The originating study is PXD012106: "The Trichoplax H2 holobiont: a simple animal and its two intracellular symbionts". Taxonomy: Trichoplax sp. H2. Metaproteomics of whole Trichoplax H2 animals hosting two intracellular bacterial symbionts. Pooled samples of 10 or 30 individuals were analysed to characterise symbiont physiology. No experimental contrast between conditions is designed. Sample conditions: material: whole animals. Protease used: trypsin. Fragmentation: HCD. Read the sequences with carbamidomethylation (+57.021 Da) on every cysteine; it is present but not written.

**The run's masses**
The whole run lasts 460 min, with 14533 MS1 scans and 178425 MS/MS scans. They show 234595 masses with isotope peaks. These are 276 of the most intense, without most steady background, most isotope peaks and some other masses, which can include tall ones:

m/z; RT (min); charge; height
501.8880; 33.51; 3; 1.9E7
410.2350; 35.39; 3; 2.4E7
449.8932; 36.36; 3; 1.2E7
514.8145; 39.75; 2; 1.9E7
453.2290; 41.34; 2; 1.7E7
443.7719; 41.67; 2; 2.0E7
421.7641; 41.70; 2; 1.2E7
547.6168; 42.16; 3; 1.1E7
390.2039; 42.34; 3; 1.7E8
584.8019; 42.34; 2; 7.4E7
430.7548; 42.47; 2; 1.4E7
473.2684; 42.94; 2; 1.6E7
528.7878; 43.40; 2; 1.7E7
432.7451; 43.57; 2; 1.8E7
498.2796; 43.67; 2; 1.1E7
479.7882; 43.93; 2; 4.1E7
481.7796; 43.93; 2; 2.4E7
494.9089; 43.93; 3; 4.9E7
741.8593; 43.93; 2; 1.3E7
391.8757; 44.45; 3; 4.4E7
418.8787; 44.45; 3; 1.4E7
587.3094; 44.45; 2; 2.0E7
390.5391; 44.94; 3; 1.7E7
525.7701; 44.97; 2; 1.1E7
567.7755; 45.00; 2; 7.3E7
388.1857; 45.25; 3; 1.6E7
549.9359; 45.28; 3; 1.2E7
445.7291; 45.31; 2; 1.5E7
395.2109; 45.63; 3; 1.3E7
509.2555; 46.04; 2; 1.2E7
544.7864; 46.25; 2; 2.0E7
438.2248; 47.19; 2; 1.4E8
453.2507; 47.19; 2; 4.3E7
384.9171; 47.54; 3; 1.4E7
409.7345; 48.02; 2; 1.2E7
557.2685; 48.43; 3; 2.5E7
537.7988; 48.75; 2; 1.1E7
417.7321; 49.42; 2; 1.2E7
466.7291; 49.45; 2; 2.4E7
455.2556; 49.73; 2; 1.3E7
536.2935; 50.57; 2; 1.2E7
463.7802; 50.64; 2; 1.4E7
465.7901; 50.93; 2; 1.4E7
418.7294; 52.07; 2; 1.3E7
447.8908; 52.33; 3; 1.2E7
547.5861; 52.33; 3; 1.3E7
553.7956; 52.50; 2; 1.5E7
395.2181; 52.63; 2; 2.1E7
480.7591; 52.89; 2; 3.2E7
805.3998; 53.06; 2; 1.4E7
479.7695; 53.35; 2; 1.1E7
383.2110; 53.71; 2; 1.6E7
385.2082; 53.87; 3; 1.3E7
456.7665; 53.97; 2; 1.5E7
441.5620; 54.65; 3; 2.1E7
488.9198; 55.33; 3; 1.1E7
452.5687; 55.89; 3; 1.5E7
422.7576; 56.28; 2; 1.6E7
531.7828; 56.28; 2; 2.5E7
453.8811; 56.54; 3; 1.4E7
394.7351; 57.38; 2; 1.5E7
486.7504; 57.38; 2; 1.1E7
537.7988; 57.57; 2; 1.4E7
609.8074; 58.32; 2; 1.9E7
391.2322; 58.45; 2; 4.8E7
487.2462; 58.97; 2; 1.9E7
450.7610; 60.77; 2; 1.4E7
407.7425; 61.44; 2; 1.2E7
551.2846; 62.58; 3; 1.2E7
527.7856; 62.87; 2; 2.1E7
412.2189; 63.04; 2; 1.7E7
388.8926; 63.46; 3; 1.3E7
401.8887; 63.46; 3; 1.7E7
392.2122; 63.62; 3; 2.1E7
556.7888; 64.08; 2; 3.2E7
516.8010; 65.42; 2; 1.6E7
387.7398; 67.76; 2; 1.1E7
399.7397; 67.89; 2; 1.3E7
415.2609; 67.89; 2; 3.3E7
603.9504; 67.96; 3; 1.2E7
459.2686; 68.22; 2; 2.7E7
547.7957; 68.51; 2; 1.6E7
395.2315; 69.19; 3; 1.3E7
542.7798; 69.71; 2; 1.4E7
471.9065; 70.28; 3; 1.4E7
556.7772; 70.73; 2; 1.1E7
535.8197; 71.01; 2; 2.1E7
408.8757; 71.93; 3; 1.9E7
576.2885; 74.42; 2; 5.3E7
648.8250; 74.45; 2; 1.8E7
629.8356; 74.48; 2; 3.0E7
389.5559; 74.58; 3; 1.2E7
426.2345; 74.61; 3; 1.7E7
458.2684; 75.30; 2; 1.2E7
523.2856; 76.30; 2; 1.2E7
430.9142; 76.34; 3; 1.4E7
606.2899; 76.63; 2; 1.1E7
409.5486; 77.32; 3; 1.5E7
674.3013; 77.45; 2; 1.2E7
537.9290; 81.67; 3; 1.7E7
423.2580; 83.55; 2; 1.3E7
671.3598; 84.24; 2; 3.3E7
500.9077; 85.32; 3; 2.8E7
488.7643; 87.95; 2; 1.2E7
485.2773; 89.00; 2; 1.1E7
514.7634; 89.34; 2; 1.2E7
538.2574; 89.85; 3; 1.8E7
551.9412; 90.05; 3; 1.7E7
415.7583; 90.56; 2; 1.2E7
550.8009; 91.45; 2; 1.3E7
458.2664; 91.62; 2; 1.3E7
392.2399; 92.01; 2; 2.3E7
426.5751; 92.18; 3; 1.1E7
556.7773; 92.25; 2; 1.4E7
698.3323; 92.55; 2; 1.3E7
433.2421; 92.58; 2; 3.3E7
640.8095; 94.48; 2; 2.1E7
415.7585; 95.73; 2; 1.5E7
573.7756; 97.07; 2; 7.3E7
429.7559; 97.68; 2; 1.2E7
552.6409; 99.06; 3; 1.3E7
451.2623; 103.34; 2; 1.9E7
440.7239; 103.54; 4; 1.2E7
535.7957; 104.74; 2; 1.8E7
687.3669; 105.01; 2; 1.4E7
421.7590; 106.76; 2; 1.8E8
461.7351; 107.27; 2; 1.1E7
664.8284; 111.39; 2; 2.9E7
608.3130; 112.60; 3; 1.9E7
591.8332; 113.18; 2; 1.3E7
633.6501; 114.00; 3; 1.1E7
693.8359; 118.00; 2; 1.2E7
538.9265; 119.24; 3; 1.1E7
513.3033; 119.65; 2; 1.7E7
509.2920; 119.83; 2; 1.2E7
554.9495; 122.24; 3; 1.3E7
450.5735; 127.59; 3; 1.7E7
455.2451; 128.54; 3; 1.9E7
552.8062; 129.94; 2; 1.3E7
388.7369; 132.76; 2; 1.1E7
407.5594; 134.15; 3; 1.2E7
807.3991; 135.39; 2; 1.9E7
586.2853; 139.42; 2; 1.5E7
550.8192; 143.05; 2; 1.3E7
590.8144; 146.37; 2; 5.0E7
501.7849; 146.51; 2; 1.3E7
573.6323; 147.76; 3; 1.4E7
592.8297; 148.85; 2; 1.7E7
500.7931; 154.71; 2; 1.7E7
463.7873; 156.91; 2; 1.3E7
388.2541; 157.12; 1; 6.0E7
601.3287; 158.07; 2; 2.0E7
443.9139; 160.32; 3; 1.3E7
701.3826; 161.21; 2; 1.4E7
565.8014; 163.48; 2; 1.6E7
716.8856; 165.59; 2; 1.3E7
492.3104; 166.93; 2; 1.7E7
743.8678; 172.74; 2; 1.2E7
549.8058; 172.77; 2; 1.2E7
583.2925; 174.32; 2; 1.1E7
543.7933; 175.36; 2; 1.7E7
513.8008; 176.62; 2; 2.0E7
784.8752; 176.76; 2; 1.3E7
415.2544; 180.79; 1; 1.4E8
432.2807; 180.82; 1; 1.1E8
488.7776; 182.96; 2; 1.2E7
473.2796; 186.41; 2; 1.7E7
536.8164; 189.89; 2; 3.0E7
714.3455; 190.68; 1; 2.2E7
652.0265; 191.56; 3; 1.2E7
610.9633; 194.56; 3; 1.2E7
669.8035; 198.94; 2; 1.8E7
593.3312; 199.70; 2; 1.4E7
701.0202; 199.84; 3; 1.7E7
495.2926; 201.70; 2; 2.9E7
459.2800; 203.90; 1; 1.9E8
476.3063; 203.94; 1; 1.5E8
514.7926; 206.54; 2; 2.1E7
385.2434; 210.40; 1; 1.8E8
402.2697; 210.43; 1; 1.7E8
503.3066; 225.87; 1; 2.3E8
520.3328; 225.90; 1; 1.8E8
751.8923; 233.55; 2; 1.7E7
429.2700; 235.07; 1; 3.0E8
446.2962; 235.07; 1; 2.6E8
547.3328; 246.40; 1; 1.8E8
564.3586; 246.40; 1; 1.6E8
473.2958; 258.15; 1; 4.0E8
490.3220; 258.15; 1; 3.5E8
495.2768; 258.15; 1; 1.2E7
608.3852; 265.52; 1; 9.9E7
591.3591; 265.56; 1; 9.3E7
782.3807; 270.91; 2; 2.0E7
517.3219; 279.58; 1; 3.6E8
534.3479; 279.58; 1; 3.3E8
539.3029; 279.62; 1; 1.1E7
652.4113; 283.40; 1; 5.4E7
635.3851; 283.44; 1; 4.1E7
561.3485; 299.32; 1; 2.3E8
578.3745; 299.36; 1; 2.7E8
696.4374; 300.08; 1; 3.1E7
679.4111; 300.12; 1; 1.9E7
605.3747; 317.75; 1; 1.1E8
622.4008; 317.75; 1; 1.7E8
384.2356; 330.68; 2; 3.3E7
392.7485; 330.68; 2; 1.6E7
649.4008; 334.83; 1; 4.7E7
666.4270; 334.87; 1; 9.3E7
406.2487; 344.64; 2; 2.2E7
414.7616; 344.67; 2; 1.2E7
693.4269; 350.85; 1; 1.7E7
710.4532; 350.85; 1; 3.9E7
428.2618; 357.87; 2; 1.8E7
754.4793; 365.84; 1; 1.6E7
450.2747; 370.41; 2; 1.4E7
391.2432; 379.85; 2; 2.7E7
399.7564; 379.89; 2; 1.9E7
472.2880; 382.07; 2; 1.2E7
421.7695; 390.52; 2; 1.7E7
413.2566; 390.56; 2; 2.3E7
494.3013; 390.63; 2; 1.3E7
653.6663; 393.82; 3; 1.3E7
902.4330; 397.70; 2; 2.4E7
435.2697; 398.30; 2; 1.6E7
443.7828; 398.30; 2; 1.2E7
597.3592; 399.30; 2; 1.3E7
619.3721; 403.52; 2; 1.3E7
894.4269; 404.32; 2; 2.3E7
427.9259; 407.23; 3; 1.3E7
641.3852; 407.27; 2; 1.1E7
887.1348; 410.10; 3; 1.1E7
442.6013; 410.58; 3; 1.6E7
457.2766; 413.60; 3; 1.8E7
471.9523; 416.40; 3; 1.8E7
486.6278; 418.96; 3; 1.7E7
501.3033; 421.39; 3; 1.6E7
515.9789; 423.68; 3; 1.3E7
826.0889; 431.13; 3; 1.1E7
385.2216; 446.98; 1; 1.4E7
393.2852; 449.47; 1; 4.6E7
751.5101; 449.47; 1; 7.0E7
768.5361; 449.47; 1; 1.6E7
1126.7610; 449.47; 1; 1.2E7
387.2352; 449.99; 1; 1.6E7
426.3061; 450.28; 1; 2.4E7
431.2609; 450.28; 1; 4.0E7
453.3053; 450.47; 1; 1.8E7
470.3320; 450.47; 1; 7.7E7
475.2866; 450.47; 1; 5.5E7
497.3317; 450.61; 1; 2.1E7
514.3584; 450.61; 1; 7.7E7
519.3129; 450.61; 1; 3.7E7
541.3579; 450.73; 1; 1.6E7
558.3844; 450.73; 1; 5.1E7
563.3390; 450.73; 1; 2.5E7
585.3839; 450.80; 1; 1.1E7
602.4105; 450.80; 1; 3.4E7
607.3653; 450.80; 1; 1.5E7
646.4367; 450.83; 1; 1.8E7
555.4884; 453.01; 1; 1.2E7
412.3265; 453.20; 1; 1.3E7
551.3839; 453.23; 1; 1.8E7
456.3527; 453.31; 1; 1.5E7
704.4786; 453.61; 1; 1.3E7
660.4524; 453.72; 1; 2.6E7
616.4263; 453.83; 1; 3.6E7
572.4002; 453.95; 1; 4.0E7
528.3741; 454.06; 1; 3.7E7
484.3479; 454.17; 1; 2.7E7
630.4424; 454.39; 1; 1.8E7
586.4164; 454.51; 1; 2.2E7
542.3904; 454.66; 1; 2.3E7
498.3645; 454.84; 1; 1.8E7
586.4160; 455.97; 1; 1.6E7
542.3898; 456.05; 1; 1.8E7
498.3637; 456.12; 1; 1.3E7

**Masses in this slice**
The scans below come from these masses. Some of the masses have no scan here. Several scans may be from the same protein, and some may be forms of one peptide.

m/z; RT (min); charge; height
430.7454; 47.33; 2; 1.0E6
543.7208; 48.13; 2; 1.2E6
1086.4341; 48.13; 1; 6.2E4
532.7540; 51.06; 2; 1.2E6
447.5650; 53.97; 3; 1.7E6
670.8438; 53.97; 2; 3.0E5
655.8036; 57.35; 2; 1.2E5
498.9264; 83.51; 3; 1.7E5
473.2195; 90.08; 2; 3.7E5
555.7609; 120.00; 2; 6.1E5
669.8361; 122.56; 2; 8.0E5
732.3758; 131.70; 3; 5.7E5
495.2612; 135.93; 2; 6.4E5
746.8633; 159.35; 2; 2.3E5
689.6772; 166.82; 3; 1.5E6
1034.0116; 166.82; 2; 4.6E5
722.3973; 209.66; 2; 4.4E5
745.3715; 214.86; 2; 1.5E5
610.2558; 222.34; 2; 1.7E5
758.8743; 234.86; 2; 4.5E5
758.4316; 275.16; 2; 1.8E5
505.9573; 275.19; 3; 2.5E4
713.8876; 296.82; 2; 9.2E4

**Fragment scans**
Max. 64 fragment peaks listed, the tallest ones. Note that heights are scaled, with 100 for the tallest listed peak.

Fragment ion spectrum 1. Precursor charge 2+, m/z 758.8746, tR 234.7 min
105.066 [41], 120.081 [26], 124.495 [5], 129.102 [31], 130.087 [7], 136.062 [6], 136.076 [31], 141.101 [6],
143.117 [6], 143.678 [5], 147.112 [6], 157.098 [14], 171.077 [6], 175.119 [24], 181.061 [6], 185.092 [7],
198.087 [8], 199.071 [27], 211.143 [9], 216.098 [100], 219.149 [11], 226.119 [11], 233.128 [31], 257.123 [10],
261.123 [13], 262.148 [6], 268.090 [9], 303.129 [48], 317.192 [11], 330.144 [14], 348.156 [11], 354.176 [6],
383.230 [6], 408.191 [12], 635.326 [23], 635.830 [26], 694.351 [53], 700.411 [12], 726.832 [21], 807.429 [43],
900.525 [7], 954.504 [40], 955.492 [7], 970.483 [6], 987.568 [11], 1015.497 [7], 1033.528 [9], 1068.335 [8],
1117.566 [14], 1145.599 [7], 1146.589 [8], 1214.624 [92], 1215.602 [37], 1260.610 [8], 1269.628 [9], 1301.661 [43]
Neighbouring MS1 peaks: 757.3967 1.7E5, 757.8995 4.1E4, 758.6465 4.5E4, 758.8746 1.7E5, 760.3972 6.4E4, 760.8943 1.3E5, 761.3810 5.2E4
Best candidate: SQSPYFITFEAAR
Confidence: 99%
Peak identities:
120.081 immonium F
136.076 immonium Y
157.098 internal SP-CO
175.119 y1+
185.092 internal SP
198.087 b2-H2O+
199.071 b2-NH3+
216.098 b2+
233.128 internal PY-CO
261.123 internal PY
303.129 b3+
317.192 y3+
330.144 internal SPY-H2O
348.156 internal SPY
408.191 internal PYF
694.351 y6+
807.429 y7+
954.504 y8+
1117.566 y9+
1214.624 y10+
1301.661 y11+

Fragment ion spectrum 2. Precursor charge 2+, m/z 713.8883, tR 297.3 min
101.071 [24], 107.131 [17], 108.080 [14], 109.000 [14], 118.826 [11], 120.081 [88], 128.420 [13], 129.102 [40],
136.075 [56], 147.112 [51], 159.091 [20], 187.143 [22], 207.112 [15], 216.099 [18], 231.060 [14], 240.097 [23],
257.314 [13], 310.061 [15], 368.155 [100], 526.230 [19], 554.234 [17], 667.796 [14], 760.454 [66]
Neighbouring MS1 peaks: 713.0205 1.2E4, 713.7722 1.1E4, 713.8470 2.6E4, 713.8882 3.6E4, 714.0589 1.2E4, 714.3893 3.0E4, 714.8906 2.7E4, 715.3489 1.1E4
Best candidate: [Gln->pyro-Glu]-QQQWLGTQLTIK
Confidence: 90%
Peak identities:
101.071 immonium Q
129.102 y1-H2O+
147.112 y1+
159.091 immonium W
240.097 b2+
368.155 b3+
554.234 b4+
760.454 y7+

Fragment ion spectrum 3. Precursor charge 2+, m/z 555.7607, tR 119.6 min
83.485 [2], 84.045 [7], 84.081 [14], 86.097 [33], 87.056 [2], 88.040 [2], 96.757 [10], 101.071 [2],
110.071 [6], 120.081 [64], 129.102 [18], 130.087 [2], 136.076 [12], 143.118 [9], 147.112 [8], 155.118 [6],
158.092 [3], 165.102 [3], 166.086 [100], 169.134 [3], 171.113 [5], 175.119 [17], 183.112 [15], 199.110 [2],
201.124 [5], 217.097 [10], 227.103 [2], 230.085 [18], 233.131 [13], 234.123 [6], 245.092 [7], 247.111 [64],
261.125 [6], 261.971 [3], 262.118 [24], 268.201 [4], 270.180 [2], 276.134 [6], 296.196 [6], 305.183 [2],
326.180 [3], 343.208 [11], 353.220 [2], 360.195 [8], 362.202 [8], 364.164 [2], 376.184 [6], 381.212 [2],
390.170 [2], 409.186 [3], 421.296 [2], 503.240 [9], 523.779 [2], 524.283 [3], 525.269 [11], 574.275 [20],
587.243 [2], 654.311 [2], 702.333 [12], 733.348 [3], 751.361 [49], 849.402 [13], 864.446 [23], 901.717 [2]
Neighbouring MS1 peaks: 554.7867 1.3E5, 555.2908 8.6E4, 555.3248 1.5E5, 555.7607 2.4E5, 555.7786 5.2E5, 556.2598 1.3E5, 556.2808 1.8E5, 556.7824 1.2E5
Best candidate: FNFQACPAR
Confidence: 99%
Peak identities:
84.045 immonium Q-NH3
87.056 immonium N
101.071 immonium Q
120.081 immonium F
158.092 y1-NH3+
175.119 y1+
234.123 a2+
245.092 b2-NH3+
262.118 b2+
326.180 y3-NH3+
343.208 y3+
409.186 b3+
503.240 y4+
574.275 y5+
702.333 y6+
849.402 y7+
Likely co-fragmented peptide: VM[Oxidation]LPEYGGTK [z=2] - y1+ 147.112, b2+ 247.111, y3+ 305.183, b3+ 360.195, y4+ 362.202, y5+ 525.269, y6+ 654.311, y7+ 751.361, y8+ 864.446

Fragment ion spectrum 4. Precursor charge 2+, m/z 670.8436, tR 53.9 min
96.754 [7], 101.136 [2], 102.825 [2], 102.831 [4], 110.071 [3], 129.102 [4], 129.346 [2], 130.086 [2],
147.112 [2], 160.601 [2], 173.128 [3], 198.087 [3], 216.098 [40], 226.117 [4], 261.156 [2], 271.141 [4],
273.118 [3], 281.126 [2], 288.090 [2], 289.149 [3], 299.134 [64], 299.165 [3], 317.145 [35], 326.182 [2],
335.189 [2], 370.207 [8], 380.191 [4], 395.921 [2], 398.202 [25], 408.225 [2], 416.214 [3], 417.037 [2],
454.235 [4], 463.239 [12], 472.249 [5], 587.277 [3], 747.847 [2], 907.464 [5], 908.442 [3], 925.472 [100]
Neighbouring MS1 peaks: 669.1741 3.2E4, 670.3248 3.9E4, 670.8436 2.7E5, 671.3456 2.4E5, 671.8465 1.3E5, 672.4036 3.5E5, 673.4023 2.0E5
Best candidate: TNTVPQIDHSTK
Confidence: 99%
Peak identities:
110.071 immonium H
129.102 y1-H2O+
130.086 y1-NH3+
147.112 y1+
198.087 b2-H2O+
216.098 b2+
226.117 internal PQ
289.149 a3+
299.134 b3-H2O+
317.145 b3+
335.189 y3+
398.202 b4-H2O+
416.214 b4+
454.235 y4-H2O+
463.239 y8++
472.249 y4+
587.277 y5+
907.464 y8-H2O+
908.442 y8-NH3+
925.472 y8+

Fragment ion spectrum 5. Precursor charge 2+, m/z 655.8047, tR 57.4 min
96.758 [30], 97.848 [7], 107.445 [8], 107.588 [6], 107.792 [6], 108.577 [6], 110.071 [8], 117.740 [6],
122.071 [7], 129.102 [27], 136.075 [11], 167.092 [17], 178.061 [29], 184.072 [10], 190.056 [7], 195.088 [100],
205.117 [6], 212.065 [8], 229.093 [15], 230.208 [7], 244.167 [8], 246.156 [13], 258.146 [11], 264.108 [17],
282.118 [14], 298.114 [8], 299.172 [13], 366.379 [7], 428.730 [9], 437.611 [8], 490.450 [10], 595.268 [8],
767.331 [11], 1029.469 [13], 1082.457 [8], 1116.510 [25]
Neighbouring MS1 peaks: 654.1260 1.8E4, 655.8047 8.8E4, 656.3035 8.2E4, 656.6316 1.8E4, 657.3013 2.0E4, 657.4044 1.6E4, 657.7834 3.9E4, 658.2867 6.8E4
Best candidate: GHSFYANMQQK
Confidence: 60%
Peak identities:
110.071 immonium H
129.102 y1-H2O+
136.075 immonium Y
167.092 a2+
195.088 b2+
258.146 y2-NH3+
264.108 b3-H2O+
282.118 b3+
1029.469 y8+
1116.510 y9+

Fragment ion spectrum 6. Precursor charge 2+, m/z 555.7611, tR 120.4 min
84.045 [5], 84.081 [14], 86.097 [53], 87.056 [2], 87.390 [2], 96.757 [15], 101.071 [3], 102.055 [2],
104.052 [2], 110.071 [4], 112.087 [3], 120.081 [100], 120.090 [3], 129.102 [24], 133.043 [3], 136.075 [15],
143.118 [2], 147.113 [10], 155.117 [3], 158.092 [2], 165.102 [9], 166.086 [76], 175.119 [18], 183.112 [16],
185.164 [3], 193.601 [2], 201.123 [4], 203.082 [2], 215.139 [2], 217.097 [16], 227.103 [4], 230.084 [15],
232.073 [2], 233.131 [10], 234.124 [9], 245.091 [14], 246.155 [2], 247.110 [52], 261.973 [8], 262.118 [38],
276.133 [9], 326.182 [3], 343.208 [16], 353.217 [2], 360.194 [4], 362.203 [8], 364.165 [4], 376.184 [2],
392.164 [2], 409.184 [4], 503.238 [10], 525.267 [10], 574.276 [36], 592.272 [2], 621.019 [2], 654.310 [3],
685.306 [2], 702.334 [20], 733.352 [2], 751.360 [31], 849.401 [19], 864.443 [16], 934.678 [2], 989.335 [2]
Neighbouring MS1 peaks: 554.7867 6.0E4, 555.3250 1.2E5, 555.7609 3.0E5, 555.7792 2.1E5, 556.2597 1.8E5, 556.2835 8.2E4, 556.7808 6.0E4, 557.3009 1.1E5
Same precursor as scan 3. Shared peaks include that scan's b2+, b3+, y1+, y3+, y4+, y5+, y6+ and y7+.
Best candidate: FNFQACPAR
Confidence: 99%
Peak identities:
84.045 immonium Q-NH3
87.056 immonium N
101.071 immonium Q
112.087 immonium R-NH3
120.081 immonium F
133.043 immonium C(cam)
158.092 y1-NH3+
175.119 y1+
234.124 a2+
245.091 b2-NH3+
246.155 y2+
262.118 b2+
326.182 y3-NH3+
343.208 y3+
392.164 b3-NH3+
409.184 b3+
503.238 y4+
574.276 y5+
685.306 y6-NH3+
702.334 y6+
849.401 y7+
Likely co-fragmented peptide: VM[Oxidation]LPEYGGTK [z=2] - y1+ 147.113, b2+ 247.110, b3+ 360.194, y4+ 362.203, y5+ 525.267, y6+ 654.310, y7+ 751.360, y8+ 864.443

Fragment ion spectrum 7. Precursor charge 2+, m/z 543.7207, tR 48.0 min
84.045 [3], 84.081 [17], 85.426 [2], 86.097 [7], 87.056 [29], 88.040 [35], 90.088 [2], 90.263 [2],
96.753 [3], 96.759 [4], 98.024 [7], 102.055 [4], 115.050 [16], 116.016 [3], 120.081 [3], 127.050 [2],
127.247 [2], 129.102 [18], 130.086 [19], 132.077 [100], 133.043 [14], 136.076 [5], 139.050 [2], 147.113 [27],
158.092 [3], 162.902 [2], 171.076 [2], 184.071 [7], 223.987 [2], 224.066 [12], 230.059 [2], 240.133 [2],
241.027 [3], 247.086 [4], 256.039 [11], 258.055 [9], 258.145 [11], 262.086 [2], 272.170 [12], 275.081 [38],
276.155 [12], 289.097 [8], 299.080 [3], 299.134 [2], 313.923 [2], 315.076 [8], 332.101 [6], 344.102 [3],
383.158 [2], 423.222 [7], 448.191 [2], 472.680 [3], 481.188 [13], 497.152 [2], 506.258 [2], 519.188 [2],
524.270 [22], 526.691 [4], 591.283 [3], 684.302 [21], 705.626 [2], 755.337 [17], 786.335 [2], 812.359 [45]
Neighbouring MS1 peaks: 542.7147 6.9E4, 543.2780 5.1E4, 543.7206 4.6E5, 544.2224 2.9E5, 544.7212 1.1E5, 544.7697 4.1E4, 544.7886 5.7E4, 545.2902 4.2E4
Best candidate: NCGACTFEK
Confidence: 99%
Peak identities:
84.045 immonium E-H2O
84.081 immonium K-NH3
87.056 a1+
102.055 immonium E
120.081 immonium F
129.102 y1-H2O+
130.086 y1-NH3+
133.043 immonium C(cam)
147.113 y1+
247.086 a2+
258.055 b2-NH3+
258.145 y2-H2O+
262.086 internal CT
275.081 b2+
276.155 y2+
289.097 internal CGA
315.076 b3-NH3+
332.101 b3+
423.222 y3+
506.258 y4-H2O+
524.270 y4+
684.302 y5+
755.337 y6+
812.359 y7+

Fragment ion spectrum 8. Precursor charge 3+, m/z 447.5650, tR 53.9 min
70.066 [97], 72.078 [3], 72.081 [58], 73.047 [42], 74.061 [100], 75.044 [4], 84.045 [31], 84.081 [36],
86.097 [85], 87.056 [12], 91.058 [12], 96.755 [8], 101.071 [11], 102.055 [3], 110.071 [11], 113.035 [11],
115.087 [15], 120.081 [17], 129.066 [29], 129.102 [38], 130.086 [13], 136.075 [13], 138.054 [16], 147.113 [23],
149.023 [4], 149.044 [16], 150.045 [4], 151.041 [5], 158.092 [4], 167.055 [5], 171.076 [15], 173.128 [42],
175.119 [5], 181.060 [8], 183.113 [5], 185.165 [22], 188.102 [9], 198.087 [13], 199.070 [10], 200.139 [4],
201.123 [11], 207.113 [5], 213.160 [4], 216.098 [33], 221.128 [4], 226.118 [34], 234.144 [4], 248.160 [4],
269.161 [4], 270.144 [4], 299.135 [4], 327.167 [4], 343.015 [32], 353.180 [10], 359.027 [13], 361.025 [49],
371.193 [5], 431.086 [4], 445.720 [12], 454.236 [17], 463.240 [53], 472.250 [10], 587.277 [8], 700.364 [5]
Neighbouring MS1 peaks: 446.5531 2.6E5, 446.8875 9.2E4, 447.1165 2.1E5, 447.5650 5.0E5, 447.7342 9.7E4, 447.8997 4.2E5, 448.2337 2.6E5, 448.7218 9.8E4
The same neutral mass as scan 4, at another charge and at about the same time. Recurring here: scan 4's b2+, y1+, y4+, y5+ and y8++.
Best candidate: TNTVPQIDHSTK
Confidence: 99%
Peak identities:
70.066 immonium P
72.081 immonium V
74.061 y1++
84.045 immonium Q-NH3
84.081 immonium K-NH3
86.097 immonium L/I
87.056 immonium N
101.071 immonium Q
110.071 immonium H
129.102 y1-H2O+
130.086 y1-NH3+
147.113 y1+
173.128 internal TV-CO
183.113 internal TV-H2O
188.102 a2+
198.087 b2-H2O+
199.070 b2-NH3+
201.123 internal TV
216.098 b2+
226.118 internal PQ
248.160 y2+
299.135 b3-H2O+
454.236 y4-H2O+
463.240 y8++
472.250 y4+
587.277 y5+
700.364 y6+

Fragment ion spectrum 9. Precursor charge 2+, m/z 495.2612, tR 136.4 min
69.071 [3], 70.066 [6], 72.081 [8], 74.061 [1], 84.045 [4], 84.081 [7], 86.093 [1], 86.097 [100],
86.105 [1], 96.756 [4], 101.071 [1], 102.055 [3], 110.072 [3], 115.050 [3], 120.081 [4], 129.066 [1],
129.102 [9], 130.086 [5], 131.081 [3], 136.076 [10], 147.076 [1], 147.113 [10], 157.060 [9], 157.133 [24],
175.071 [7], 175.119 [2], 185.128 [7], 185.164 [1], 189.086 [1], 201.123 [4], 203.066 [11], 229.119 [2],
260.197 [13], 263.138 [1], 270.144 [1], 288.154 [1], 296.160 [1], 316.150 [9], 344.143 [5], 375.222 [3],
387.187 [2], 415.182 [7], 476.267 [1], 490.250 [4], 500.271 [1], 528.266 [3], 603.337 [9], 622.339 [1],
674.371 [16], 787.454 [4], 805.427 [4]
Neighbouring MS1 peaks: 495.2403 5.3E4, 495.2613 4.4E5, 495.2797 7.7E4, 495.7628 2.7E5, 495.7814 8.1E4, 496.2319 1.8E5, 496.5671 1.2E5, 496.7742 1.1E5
Best candidate: SDIAIDDIK
Confidence: 50%
Alternative assignments: SDIAIDDLK, 50%
I/L variants: identical fragment masses.
Peak identities, assuming the first:
84.081 immonium K-NH3
86.097 immonium L/I
129.102 y1-H2O+
130.086 y1-NH3+
147.113 y1+
157.133 internal IA-CO
175.071 a2+
185.128 internal IA
201.123 internal DI-CO
203.066 b2+
229.119 internal DI
260.197 y2+
288.154 a3+
316.150 b3+
344.143 internal IDD
375.222 y3+
387.187 b4+
415.182 internal AIDD
490.250 y4+
500.271 b5+
603.337 y5+
674.371 y6+
787.454 y7+

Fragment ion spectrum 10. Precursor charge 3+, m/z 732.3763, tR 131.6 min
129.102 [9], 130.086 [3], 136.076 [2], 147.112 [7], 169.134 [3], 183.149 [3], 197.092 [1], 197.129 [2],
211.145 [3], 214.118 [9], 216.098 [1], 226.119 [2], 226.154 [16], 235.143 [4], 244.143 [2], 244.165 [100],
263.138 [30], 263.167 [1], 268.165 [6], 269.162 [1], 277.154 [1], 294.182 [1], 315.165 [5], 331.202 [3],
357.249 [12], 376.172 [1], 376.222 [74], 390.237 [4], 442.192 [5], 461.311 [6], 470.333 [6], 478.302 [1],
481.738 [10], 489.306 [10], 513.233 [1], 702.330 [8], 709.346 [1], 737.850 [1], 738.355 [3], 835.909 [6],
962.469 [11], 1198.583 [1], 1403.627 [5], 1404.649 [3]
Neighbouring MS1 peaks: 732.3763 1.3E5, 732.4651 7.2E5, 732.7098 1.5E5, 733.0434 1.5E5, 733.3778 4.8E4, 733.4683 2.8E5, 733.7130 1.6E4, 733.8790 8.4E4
Best candidate: VNTPLPVAPQTDPGCSTGQKK
Confidence: 90%
Peak identities:
129.102 y1-H2O+
130.086 y1-NH3+
147.112 y1+
197.092 b2-NH3+
214.118 b2+
315.165 b3+
481.738 y9++
702.330 y13++
737.850 y14++
835.909 y16++
962.469 y9+

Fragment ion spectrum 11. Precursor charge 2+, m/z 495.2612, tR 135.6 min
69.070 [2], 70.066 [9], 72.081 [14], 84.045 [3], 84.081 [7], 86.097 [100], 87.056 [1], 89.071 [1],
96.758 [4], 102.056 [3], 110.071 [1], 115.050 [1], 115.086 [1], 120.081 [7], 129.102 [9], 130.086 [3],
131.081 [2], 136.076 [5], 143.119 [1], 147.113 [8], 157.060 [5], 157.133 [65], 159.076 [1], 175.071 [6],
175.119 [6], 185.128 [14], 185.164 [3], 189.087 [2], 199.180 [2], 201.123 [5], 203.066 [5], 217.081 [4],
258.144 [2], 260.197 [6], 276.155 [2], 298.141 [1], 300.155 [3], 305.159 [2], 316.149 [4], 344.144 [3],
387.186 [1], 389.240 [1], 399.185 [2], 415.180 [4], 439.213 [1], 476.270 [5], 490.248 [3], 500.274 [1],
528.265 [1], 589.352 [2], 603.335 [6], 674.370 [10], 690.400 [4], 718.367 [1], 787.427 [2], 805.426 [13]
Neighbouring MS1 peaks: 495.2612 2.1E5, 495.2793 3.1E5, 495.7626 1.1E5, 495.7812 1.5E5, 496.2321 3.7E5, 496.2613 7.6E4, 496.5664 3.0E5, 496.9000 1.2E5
Best candidate: SDIAIDDIK
Confidence: 50%
Alternative assignments: SDIAIDDLK, 50%
I/L variants: identical fragment masses.
Peak identities, assuming the first:
84.081 immonium K-NH3
86.097 immonium L/I
129.102 y1-H2O+
130.086 y1-NH3+
147.113 y1+
175.071 a2+
203.066 b2+
260.197 y2+
298.141 b3-H2O+
316.149 b3+
344.144 internal IDD
387.186 b4+
415.180 internal AIDD
490.248 y4+
500.274 b5+
603.335 y5+
674.370 y6+
Likely co-fragmented peptide: AIDTLSLEK [z=2] - b2+ 185.128, y2+ 276.155, b3+ 300.155, y3+ 389.240, y4+ 476.270, y5+ 589.352, y6+ 690.400, y7+ 805.426

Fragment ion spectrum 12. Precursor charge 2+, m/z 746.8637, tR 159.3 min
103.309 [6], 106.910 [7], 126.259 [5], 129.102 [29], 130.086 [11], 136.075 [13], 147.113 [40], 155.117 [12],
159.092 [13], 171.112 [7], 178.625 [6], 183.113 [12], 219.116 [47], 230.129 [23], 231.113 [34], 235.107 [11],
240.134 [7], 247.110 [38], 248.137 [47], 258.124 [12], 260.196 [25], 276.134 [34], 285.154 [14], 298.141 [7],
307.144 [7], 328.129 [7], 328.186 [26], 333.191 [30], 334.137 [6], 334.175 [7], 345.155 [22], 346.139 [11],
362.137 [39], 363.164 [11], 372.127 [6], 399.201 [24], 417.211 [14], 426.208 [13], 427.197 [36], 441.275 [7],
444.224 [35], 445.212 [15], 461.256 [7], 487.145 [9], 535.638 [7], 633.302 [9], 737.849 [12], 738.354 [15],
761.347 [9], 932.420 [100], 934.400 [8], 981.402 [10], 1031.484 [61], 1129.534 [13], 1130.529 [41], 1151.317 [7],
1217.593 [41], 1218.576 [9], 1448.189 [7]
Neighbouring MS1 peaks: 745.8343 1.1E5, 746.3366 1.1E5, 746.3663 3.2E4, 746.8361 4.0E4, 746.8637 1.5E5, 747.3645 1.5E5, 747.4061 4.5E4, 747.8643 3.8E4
Best candidate: QFSVVGNQGDQWK
Confidence: 99%
Peak identities:
129.102 y1-H2O+
130.086 y1-NH3+
147.113 y1+
159.092 immonium W
235.107 internal FS
248.137 a2+
258.124 b2-H2O+
276.134 b2+
333.191 y2+
334.175 internal FSV
345.155 b3-H2O+
346.139 b3-NH3+
363.164 b3+
399.201 internal VGNQ
444.224 b4-H2O+
445.212 b4-NH3+
461.256 y3+
633.302 y5+
737.849 p-H2O++
738.354 p-NH3++
761.347 y6+
932.420 y8+
1031.484 y9+
1217.593 y11+

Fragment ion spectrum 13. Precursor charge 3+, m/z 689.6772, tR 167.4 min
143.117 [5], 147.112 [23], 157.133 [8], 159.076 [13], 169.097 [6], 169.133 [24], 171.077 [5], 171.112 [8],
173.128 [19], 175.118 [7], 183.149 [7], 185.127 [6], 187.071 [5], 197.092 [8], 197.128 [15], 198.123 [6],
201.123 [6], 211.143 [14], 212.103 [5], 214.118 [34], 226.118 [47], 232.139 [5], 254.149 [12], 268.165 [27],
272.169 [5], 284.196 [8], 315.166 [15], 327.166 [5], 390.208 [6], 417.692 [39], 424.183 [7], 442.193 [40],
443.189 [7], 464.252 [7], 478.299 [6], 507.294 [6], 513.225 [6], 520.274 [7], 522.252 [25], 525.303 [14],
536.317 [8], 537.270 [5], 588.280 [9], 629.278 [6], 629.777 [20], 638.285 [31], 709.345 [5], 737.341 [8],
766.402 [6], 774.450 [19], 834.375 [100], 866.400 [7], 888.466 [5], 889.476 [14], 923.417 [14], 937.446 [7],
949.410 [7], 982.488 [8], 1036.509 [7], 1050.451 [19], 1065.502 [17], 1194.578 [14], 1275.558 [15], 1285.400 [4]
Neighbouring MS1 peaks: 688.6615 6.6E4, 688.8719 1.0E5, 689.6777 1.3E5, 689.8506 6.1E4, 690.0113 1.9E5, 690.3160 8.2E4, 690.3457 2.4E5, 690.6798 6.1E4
Relative to scan 10, this peptide measures about 128.10 Da lighter. Recurring here: scan 10's b2+, b3+ and y1+. Shifted by that mass, divided by the ion's charge: that scan's y9+ to 834.375 (y8+ here), y9++ to 417.692 (y8++ here), y13++ to 638.285 (y12++ here).
Best candidate: VNTPLPVAPQTDPGCSTGQK
Confidence: 90%
Peak identities:
143.117 internal VA-CO
147.112 y1+
159.076 internal TG
169.097 internal AP
169.133 internal PV-CO
171.112 internal VA
183.149 internal PL-CO
197.092 b2-NH3+
197.128 internal PV
198.123 internal PQ-CO
211.143 internal PL
214.118 b2+
226.118 internal PQ
268.165 internal PVA
315.166 b3+
327.166 internal PQT
417.692 y8++
442.193 internal PQTD
478.299 internal PLPVA
507.294 b5-H2O+
520.274 y5+
525.303 b5+
629.278 y12-H2O++
629.777 y12-NH3++
638.285 y12++
774.450 b8-H2O+
834.375 y8+
949.410 y9+
1050.451 y10+
1275.558 y12+

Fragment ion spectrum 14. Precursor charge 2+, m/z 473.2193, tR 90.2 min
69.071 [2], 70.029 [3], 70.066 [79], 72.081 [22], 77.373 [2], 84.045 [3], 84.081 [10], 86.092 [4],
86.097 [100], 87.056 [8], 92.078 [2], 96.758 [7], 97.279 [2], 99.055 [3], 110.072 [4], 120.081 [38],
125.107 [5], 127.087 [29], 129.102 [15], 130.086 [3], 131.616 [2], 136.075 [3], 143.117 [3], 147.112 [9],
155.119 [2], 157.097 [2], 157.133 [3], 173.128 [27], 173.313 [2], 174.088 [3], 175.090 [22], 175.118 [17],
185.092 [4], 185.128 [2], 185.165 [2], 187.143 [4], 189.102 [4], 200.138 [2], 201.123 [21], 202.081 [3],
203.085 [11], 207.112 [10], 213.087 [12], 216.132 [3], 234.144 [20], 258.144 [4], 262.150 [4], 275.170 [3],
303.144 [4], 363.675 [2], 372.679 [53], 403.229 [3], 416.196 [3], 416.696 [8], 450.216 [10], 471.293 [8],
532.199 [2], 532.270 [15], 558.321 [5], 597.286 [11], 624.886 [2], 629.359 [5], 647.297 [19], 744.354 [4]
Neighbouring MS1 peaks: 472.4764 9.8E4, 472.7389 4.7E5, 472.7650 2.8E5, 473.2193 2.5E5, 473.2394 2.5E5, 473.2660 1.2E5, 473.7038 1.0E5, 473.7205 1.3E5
Best candidate: GGSFFTDSK
Confidence: 99%
Peak identities:
84.081 immonium K-NH3
87.056 a2+
120.081 immonium F
129.102 y1-H2O+
130.086 y1-NH3+
147.112 y1+
174.088 a3+
202.081 b3+
216.132 y2-H2O+
234.144 y2+
363.675 y6-H2O++
372.679 y6++
416.196 y7++
450.216 y4+
597.286 y5+
744.354 y6+

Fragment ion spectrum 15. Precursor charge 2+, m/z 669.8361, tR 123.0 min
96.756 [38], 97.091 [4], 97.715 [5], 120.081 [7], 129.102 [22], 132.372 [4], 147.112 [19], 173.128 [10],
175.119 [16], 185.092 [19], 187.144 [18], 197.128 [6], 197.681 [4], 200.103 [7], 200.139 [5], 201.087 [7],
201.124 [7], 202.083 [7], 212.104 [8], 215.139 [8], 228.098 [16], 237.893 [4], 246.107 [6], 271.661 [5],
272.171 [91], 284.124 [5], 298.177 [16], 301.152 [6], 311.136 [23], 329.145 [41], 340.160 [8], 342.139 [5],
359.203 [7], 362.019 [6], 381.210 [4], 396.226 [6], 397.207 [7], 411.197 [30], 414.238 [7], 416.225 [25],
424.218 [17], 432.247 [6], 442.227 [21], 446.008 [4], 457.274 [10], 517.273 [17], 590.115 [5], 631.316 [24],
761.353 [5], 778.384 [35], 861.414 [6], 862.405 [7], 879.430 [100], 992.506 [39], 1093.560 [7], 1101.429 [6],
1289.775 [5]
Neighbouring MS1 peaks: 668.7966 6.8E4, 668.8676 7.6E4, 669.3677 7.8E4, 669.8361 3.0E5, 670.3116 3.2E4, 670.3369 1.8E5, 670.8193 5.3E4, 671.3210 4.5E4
Best candidate: SGTTLTFNTGPSR
Confidence: 99%
Peak identities:
120.081 immonium F
175.119 y1+
185.092 internal PS
187.144 internal TL-CO
197.128 internal TL-H2O
215.139 internal TL
228.098 b3-H2O+
246.107 b3+
329.145 b4-H2O+
359.203 y3+
416.225 y4+
442.227 b5-H2O+
517.273 y5+
631.316 y6+
761.353 y7-NH3+
778.384 y7+
861.414 y8-H2O+
862.405 y8-NH3+
879.430 y8+
992.506 y9+
1093.560 y10+

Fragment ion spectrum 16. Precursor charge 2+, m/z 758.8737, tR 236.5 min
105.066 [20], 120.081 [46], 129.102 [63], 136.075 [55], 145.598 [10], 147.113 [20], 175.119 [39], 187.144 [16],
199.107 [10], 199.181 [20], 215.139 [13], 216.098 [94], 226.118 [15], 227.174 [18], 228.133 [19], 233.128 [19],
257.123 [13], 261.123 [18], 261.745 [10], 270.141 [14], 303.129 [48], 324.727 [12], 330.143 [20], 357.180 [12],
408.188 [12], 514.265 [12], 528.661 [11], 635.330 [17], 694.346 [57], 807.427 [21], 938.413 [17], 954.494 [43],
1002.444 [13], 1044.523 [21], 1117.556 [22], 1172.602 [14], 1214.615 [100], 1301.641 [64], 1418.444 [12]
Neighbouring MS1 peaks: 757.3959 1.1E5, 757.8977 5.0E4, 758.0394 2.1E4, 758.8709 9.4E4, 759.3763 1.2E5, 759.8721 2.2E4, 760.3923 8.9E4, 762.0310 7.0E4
The same precursor as scan 1, but 2 min later. Shared peaks include scan 1's b3+, y1+, y6+, y7+, y8+, y9+, y10+ and y11+.
Best candidate: SQSPYFITFEAAR
Confidence: 99%
Peak identities:
120.081 immonium F
136.075 immonium Y
175.119 y1+
187.144 internal IT-CO
215.139 internal IT
216.098 b2+
233.128 internal PY-CO
261.123 internal PY
303.129 b3+
408.188 internal PYF
694.346 y6+
807.427 y7+
954.494 y8+
1117.556 y9+
1214.615 y10+
1301.641 y11+

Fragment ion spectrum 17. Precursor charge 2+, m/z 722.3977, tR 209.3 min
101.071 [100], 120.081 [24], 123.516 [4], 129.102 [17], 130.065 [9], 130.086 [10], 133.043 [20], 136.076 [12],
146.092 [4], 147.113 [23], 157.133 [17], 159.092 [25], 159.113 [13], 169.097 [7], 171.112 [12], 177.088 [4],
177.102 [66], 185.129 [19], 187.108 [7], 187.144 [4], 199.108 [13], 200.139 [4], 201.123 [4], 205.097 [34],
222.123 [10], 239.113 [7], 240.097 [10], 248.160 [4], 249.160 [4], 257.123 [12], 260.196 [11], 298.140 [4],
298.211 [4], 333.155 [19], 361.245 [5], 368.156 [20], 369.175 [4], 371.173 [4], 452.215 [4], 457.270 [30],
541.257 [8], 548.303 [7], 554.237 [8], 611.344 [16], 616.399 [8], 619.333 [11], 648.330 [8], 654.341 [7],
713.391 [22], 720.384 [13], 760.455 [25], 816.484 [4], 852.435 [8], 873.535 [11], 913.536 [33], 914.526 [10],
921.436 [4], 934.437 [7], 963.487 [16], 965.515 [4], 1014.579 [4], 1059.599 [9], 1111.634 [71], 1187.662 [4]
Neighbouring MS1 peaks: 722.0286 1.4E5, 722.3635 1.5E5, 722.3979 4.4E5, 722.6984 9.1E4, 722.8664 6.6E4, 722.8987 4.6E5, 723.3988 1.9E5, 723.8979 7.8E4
Relative to scan 2, the neutral mass is about 17.02 Da heavier. Recurring here: scan 2's y1+ and y7+. Shifted by that mass: scan 2's b2+ to 257.123.
Best candidate: QQQWLGTQLTIK
Confidence: 90%
Peak identities:
101.071 a1+
129.102 y1-H2O+
130.086 y1-NH3+
147.113 y1+
159.092 immonium W
239.113 b2-H2O+
240.097 b2-NH3+
257.123 b2+
260.196 y2+
361.245 y3+
368.156 b3-NH3+
554.237 b4-NH3+
713.391 p-H2O++
760.455 y7+
873.535 y8+
1187.662 y10+

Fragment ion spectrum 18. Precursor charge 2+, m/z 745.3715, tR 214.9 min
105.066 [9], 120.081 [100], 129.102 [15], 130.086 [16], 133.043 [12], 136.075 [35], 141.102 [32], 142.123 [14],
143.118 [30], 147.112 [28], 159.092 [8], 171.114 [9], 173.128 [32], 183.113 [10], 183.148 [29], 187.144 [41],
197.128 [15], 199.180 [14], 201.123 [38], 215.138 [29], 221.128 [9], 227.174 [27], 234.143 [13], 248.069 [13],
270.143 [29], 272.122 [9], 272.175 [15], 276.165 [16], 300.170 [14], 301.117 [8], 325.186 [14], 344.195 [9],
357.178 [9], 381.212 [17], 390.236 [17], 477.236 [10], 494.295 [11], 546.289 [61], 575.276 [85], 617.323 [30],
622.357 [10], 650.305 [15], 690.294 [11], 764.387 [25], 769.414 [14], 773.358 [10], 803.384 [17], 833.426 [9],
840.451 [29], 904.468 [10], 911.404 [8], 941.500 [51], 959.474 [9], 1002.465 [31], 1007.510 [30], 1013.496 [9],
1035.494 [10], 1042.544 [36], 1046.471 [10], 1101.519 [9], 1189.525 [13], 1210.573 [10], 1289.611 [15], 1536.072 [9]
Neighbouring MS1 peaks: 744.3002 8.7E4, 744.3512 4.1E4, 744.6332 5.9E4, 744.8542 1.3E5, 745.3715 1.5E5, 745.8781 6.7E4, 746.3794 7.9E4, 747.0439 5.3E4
Best candidate: ISSCTTAFQLSFK
Confidence: 99%
Peak identities:
120.081 immonium F
129.102 y1-H2O+
130.086 y1-NH3+
133.043 immonium C(cam)
147.112 y1+
173.128 a2+
183.113 b2-H2O+
201.123 b2+
270.143 b3-H2O+
381.212 y3+
494.295 y4+
622.357 y5+
769.414 y6+
840.451 y7+
941.500 y8+
1042.544 y9+
1289.611 y11+

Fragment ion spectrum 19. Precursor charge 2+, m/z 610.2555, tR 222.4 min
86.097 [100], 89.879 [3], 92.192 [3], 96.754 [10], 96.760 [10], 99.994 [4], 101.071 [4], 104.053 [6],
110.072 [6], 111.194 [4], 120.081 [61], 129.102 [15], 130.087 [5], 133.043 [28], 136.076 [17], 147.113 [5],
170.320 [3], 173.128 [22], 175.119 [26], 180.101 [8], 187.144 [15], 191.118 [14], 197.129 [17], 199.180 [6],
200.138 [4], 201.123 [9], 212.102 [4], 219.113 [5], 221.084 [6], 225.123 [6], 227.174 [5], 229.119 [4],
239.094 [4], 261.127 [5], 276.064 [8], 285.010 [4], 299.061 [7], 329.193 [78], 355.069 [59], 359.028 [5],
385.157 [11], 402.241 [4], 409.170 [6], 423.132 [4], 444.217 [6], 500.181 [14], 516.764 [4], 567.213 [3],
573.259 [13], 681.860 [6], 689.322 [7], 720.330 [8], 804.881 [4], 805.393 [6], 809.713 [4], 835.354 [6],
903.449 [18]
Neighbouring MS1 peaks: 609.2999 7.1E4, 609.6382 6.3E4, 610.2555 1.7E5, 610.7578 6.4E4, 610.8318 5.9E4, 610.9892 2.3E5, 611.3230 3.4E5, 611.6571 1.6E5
Best candidate: [Gln->pyro-Glu]-QLCDFEDPGR
Confidence: 99%
Peak identities:
86.097 immonium L/I
101.071 immonium Q
120.081 immonium F
133.043 immonium C(cam)
175.119 y1+
197.129 a2+
225.123 b2+
276.064 internal CD
329.193 y3+
385.157 b3+
409.170 y7-H2O++
423.132 internal CDF
444.217 y4+
500.181 b4+
573.259 y5+
720.330 y6+
835.354 y7+

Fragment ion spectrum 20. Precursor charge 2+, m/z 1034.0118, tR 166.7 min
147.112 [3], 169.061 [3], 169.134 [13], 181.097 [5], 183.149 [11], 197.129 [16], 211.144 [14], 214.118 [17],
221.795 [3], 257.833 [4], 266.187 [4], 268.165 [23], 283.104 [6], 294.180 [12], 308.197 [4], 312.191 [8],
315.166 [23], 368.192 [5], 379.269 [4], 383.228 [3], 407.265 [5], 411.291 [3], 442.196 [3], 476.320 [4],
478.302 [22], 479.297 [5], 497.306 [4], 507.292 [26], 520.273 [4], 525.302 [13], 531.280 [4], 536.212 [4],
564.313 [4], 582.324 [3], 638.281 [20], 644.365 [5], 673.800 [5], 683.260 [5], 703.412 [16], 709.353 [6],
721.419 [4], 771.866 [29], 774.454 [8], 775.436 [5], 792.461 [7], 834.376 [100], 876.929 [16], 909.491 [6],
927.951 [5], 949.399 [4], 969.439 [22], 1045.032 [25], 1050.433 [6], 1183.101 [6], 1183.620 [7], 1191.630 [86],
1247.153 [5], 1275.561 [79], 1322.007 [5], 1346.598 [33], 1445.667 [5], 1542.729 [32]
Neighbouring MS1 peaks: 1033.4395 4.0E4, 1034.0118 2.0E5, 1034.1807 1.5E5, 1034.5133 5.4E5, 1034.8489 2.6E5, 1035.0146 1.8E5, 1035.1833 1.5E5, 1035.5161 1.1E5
The same neutral mass as scan 13, at another charge. Recurring here: that scan's b5+, y1+, y5+, y8+, y9+, y10+, y12+ and y12++.
Best candidate: VNTPLPVAPQTDPGCSTGQK
Confidence: 99%
Peak identities:
147.112 y1+
169.134 internal PV-CO
183.149 internal PL-CO
197.129 internal PV
211.144 internal PL
214.118 b2+
268.165 internal PVA
294.180 internal TPL-H2O
308.197 internal PLP
312.191 internal TPL
315.166 b3+
407.265 internal PLPV
478.302 internal PLPVA
497.306 a5+
507.292 b5-H2O+
520.273 y5+
525.302 b5+
638.281 y12++
673.800 y13++
703.412 b7-H2O+
721.419 b7+
771.866 y15++
774.454 b8-H2O+
775.436 b8-NH3+
792.461 b8+
834.376 y8+
876.929 y17++
949.399 y9+
1050.433 y10+
1275.561 y12+
1346.598 y13+
1445.667 y14+
1542.729 y15+

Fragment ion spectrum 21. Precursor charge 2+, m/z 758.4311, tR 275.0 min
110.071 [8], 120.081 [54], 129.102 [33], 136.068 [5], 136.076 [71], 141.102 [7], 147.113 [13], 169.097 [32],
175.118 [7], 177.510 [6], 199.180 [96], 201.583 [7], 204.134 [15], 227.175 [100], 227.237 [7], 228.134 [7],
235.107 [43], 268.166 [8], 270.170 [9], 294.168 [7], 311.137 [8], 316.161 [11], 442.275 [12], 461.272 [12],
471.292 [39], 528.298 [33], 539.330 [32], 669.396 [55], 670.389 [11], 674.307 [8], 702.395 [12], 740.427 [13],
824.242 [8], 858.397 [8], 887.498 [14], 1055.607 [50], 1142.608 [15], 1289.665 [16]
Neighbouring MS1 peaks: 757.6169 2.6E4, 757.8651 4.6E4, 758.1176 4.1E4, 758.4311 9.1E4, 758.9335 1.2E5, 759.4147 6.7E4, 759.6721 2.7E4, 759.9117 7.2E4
Best candidate: LIFSPAFAPTPAVGK
Confidence: 99%
Peak identities:
120.081 immonium F
129.102 y1-H2O+
141.102 internal PA-CO
147.113 y1+
169.097 internal PA
199.180 a2+
204.134 y2+
227.175 b2+
228.134 internal AVG
235.107 internal FS
268.166 internal PAV
461.272 b4+
471.292 y5+
528.298 y11++
669.396 y7+
740.427 y8+
887.498 y9+
1142.608 b11+

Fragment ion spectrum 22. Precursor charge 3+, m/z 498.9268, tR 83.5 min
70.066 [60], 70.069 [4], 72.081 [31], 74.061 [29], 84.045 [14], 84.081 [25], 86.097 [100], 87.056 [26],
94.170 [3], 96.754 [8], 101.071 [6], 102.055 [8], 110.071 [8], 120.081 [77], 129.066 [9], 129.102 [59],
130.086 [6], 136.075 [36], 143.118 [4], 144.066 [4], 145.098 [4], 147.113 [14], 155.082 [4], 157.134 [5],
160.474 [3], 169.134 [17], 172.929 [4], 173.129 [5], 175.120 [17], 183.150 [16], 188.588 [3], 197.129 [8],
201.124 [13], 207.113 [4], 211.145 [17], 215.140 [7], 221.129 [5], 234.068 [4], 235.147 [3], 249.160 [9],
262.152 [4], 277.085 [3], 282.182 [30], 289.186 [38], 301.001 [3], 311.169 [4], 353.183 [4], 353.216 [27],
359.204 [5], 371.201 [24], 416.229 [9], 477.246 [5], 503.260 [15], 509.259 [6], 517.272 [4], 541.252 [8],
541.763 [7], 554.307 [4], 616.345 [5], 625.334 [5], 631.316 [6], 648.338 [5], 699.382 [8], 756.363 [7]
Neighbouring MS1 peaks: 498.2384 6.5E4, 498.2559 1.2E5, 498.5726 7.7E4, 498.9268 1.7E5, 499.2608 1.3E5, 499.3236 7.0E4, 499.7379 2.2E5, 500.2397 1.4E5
Compared with scan 15, the neutral mass is about 156.10 Da heavier. The peaks in common include scan 15's y1+, y3+, y4+, y5+ and y6+.
Best candidate: RSGTTLTFNTGPSR
Confidence: 99%
Peak identities:
70.066 immonium P
74.061 immonium T
86.097 immonium L/I
87.056 immonium N
120.081 immonium F
175.120 y1+
262.152 y2+
359.204 y3+
416.229 y4+
503.260 b5+
517.272 y5+
616.345 b6+
631.316 y6+
699.382 b7-H2O+

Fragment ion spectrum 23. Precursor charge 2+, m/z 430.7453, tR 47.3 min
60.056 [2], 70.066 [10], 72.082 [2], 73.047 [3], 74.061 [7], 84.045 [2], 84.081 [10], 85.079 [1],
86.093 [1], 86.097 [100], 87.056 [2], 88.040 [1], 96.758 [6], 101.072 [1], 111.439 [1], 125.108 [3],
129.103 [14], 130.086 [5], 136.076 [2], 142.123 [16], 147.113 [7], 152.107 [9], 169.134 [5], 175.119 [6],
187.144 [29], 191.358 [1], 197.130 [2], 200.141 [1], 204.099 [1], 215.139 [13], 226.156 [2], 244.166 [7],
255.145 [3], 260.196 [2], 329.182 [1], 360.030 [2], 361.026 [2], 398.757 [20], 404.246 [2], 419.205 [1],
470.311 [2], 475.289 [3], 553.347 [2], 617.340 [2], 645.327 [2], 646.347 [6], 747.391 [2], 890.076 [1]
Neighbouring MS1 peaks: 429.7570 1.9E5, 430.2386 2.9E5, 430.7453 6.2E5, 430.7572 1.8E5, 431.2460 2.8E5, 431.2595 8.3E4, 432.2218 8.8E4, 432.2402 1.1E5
Best candidate: LTGNAGSLK
Confidence: 99%
Peak identities:
74.061 immonium T
84.081 immonium K-NH3
86.097 immonium L/I
87.056 immonium N
129.103 y1-H2O+
130.086 y1-NH3+
147.113 y1+
187.144 a2+
197.130 b2-H2O+
215.139 b2+
244.166 a3+
260.196 y2+
329.182 internal AGSL
404.246 y4+
475.289 y5+
646.347 y7+
747.391 y8+

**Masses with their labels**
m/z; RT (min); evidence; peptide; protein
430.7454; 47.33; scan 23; LTGNAGSLK; MAM domain-containing protein (B3S5U1)
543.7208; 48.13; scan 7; NCGACTFEK; MAM domain-containing protein (B3S5U1)
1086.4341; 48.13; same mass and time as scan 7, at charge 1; NCGACTFEK; MAM domain-containing protein (B3S5U1)
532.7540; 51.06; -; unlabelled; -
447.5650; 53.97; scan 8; TNTVPQIDHSTK; MAM domain-containing protein (B3S5U1)
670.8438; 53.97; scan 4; TNTVPQIDHSTK; MAM domain-containing protein (B3S5U1)
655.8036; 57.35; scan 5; GHSFYANMQQK (uncertain); MAM domain-containing protein (B3S5U1), if the peptide is right
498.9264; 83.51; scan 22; RSGTTLTFNTGPSR; MAM domain-containing protein (B3S5U1)
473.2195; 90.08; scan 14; GGSFFTDSK; MAM domain-containing protein (B3S5U1)
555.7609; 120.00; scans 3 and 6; FNFQACPAR; MAM domain-containing protein (B3S5U1)
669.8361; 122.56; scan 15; SGTTLTFNTGPSR; MAM domain-containing protein (B3S5U1)
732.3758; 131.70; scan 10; VNTPLPVAPQTDPGCSTGQKK; MAM domain-containing protein (B3S5U1)
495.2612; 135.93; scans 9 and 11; SDIAIDDIK (I or L uncertain); MAM domain-containing protein (B3S5U1)
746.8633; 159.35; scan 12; QFSVVGNQGDQWK; MAM domain-containing protein (B3S5U1)
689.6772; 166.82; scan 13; VNTPLPVAPQTDPGCSTGQK; MAM domain-containing protein (B3S5U1)
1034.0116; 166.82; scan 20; VNTPLPVAPQTDPGCSTGQK; MAM domain-containing protein (B3S5U1)
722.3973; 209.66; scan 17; QQQWLGTQLTIK; MAM domain-containing protein (B3S5U1)
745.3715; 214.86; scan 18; ISSCTTAFQLSFK; MAM domain-containing protein (B3S5U1)
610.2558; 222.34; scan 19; [Gln->pyro-Glu]-QLCDFEDPGR; MAM domain-containing protein (B3S5U1)
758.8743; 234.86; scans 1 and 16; SQSPYFITFEAAR; MAM domain-containing protein (B3S5U1)
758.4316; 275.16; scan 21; LIFSPAFAPTPAVGK; MAM domain-containing protein (B3S5U1)
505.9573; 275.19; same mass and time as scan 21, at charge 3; LIFSPAFAPTPAVGK; MAM domain-containing protein (B3S5U1)
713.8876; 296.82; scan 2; [Gln->pyro-Glu]-QQQWLGTQLTIK; MAM domain-containing protein (B3S5U1)

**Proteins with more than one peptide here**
- Scans 1, 2, 3, 4, 6, 7, 8, 9, 10, 11, 12, 13, 14, 15, 16, 17, 18, 19, 20, 21, 22 and 23: 16 peptides of MAM domain-containing protein (TRIADDRAFT_59475, B3S5U1, Trichoplax adhaerens). These scans cover residues 245-259, 267-275, 678-705, 813-837, 1098-1109, 1298-1311, 1465-1473, 1523-1531, 1783-1795, 1837-1857 and 2010-2022 of its 4196 residues. Scan 5 may belong here too.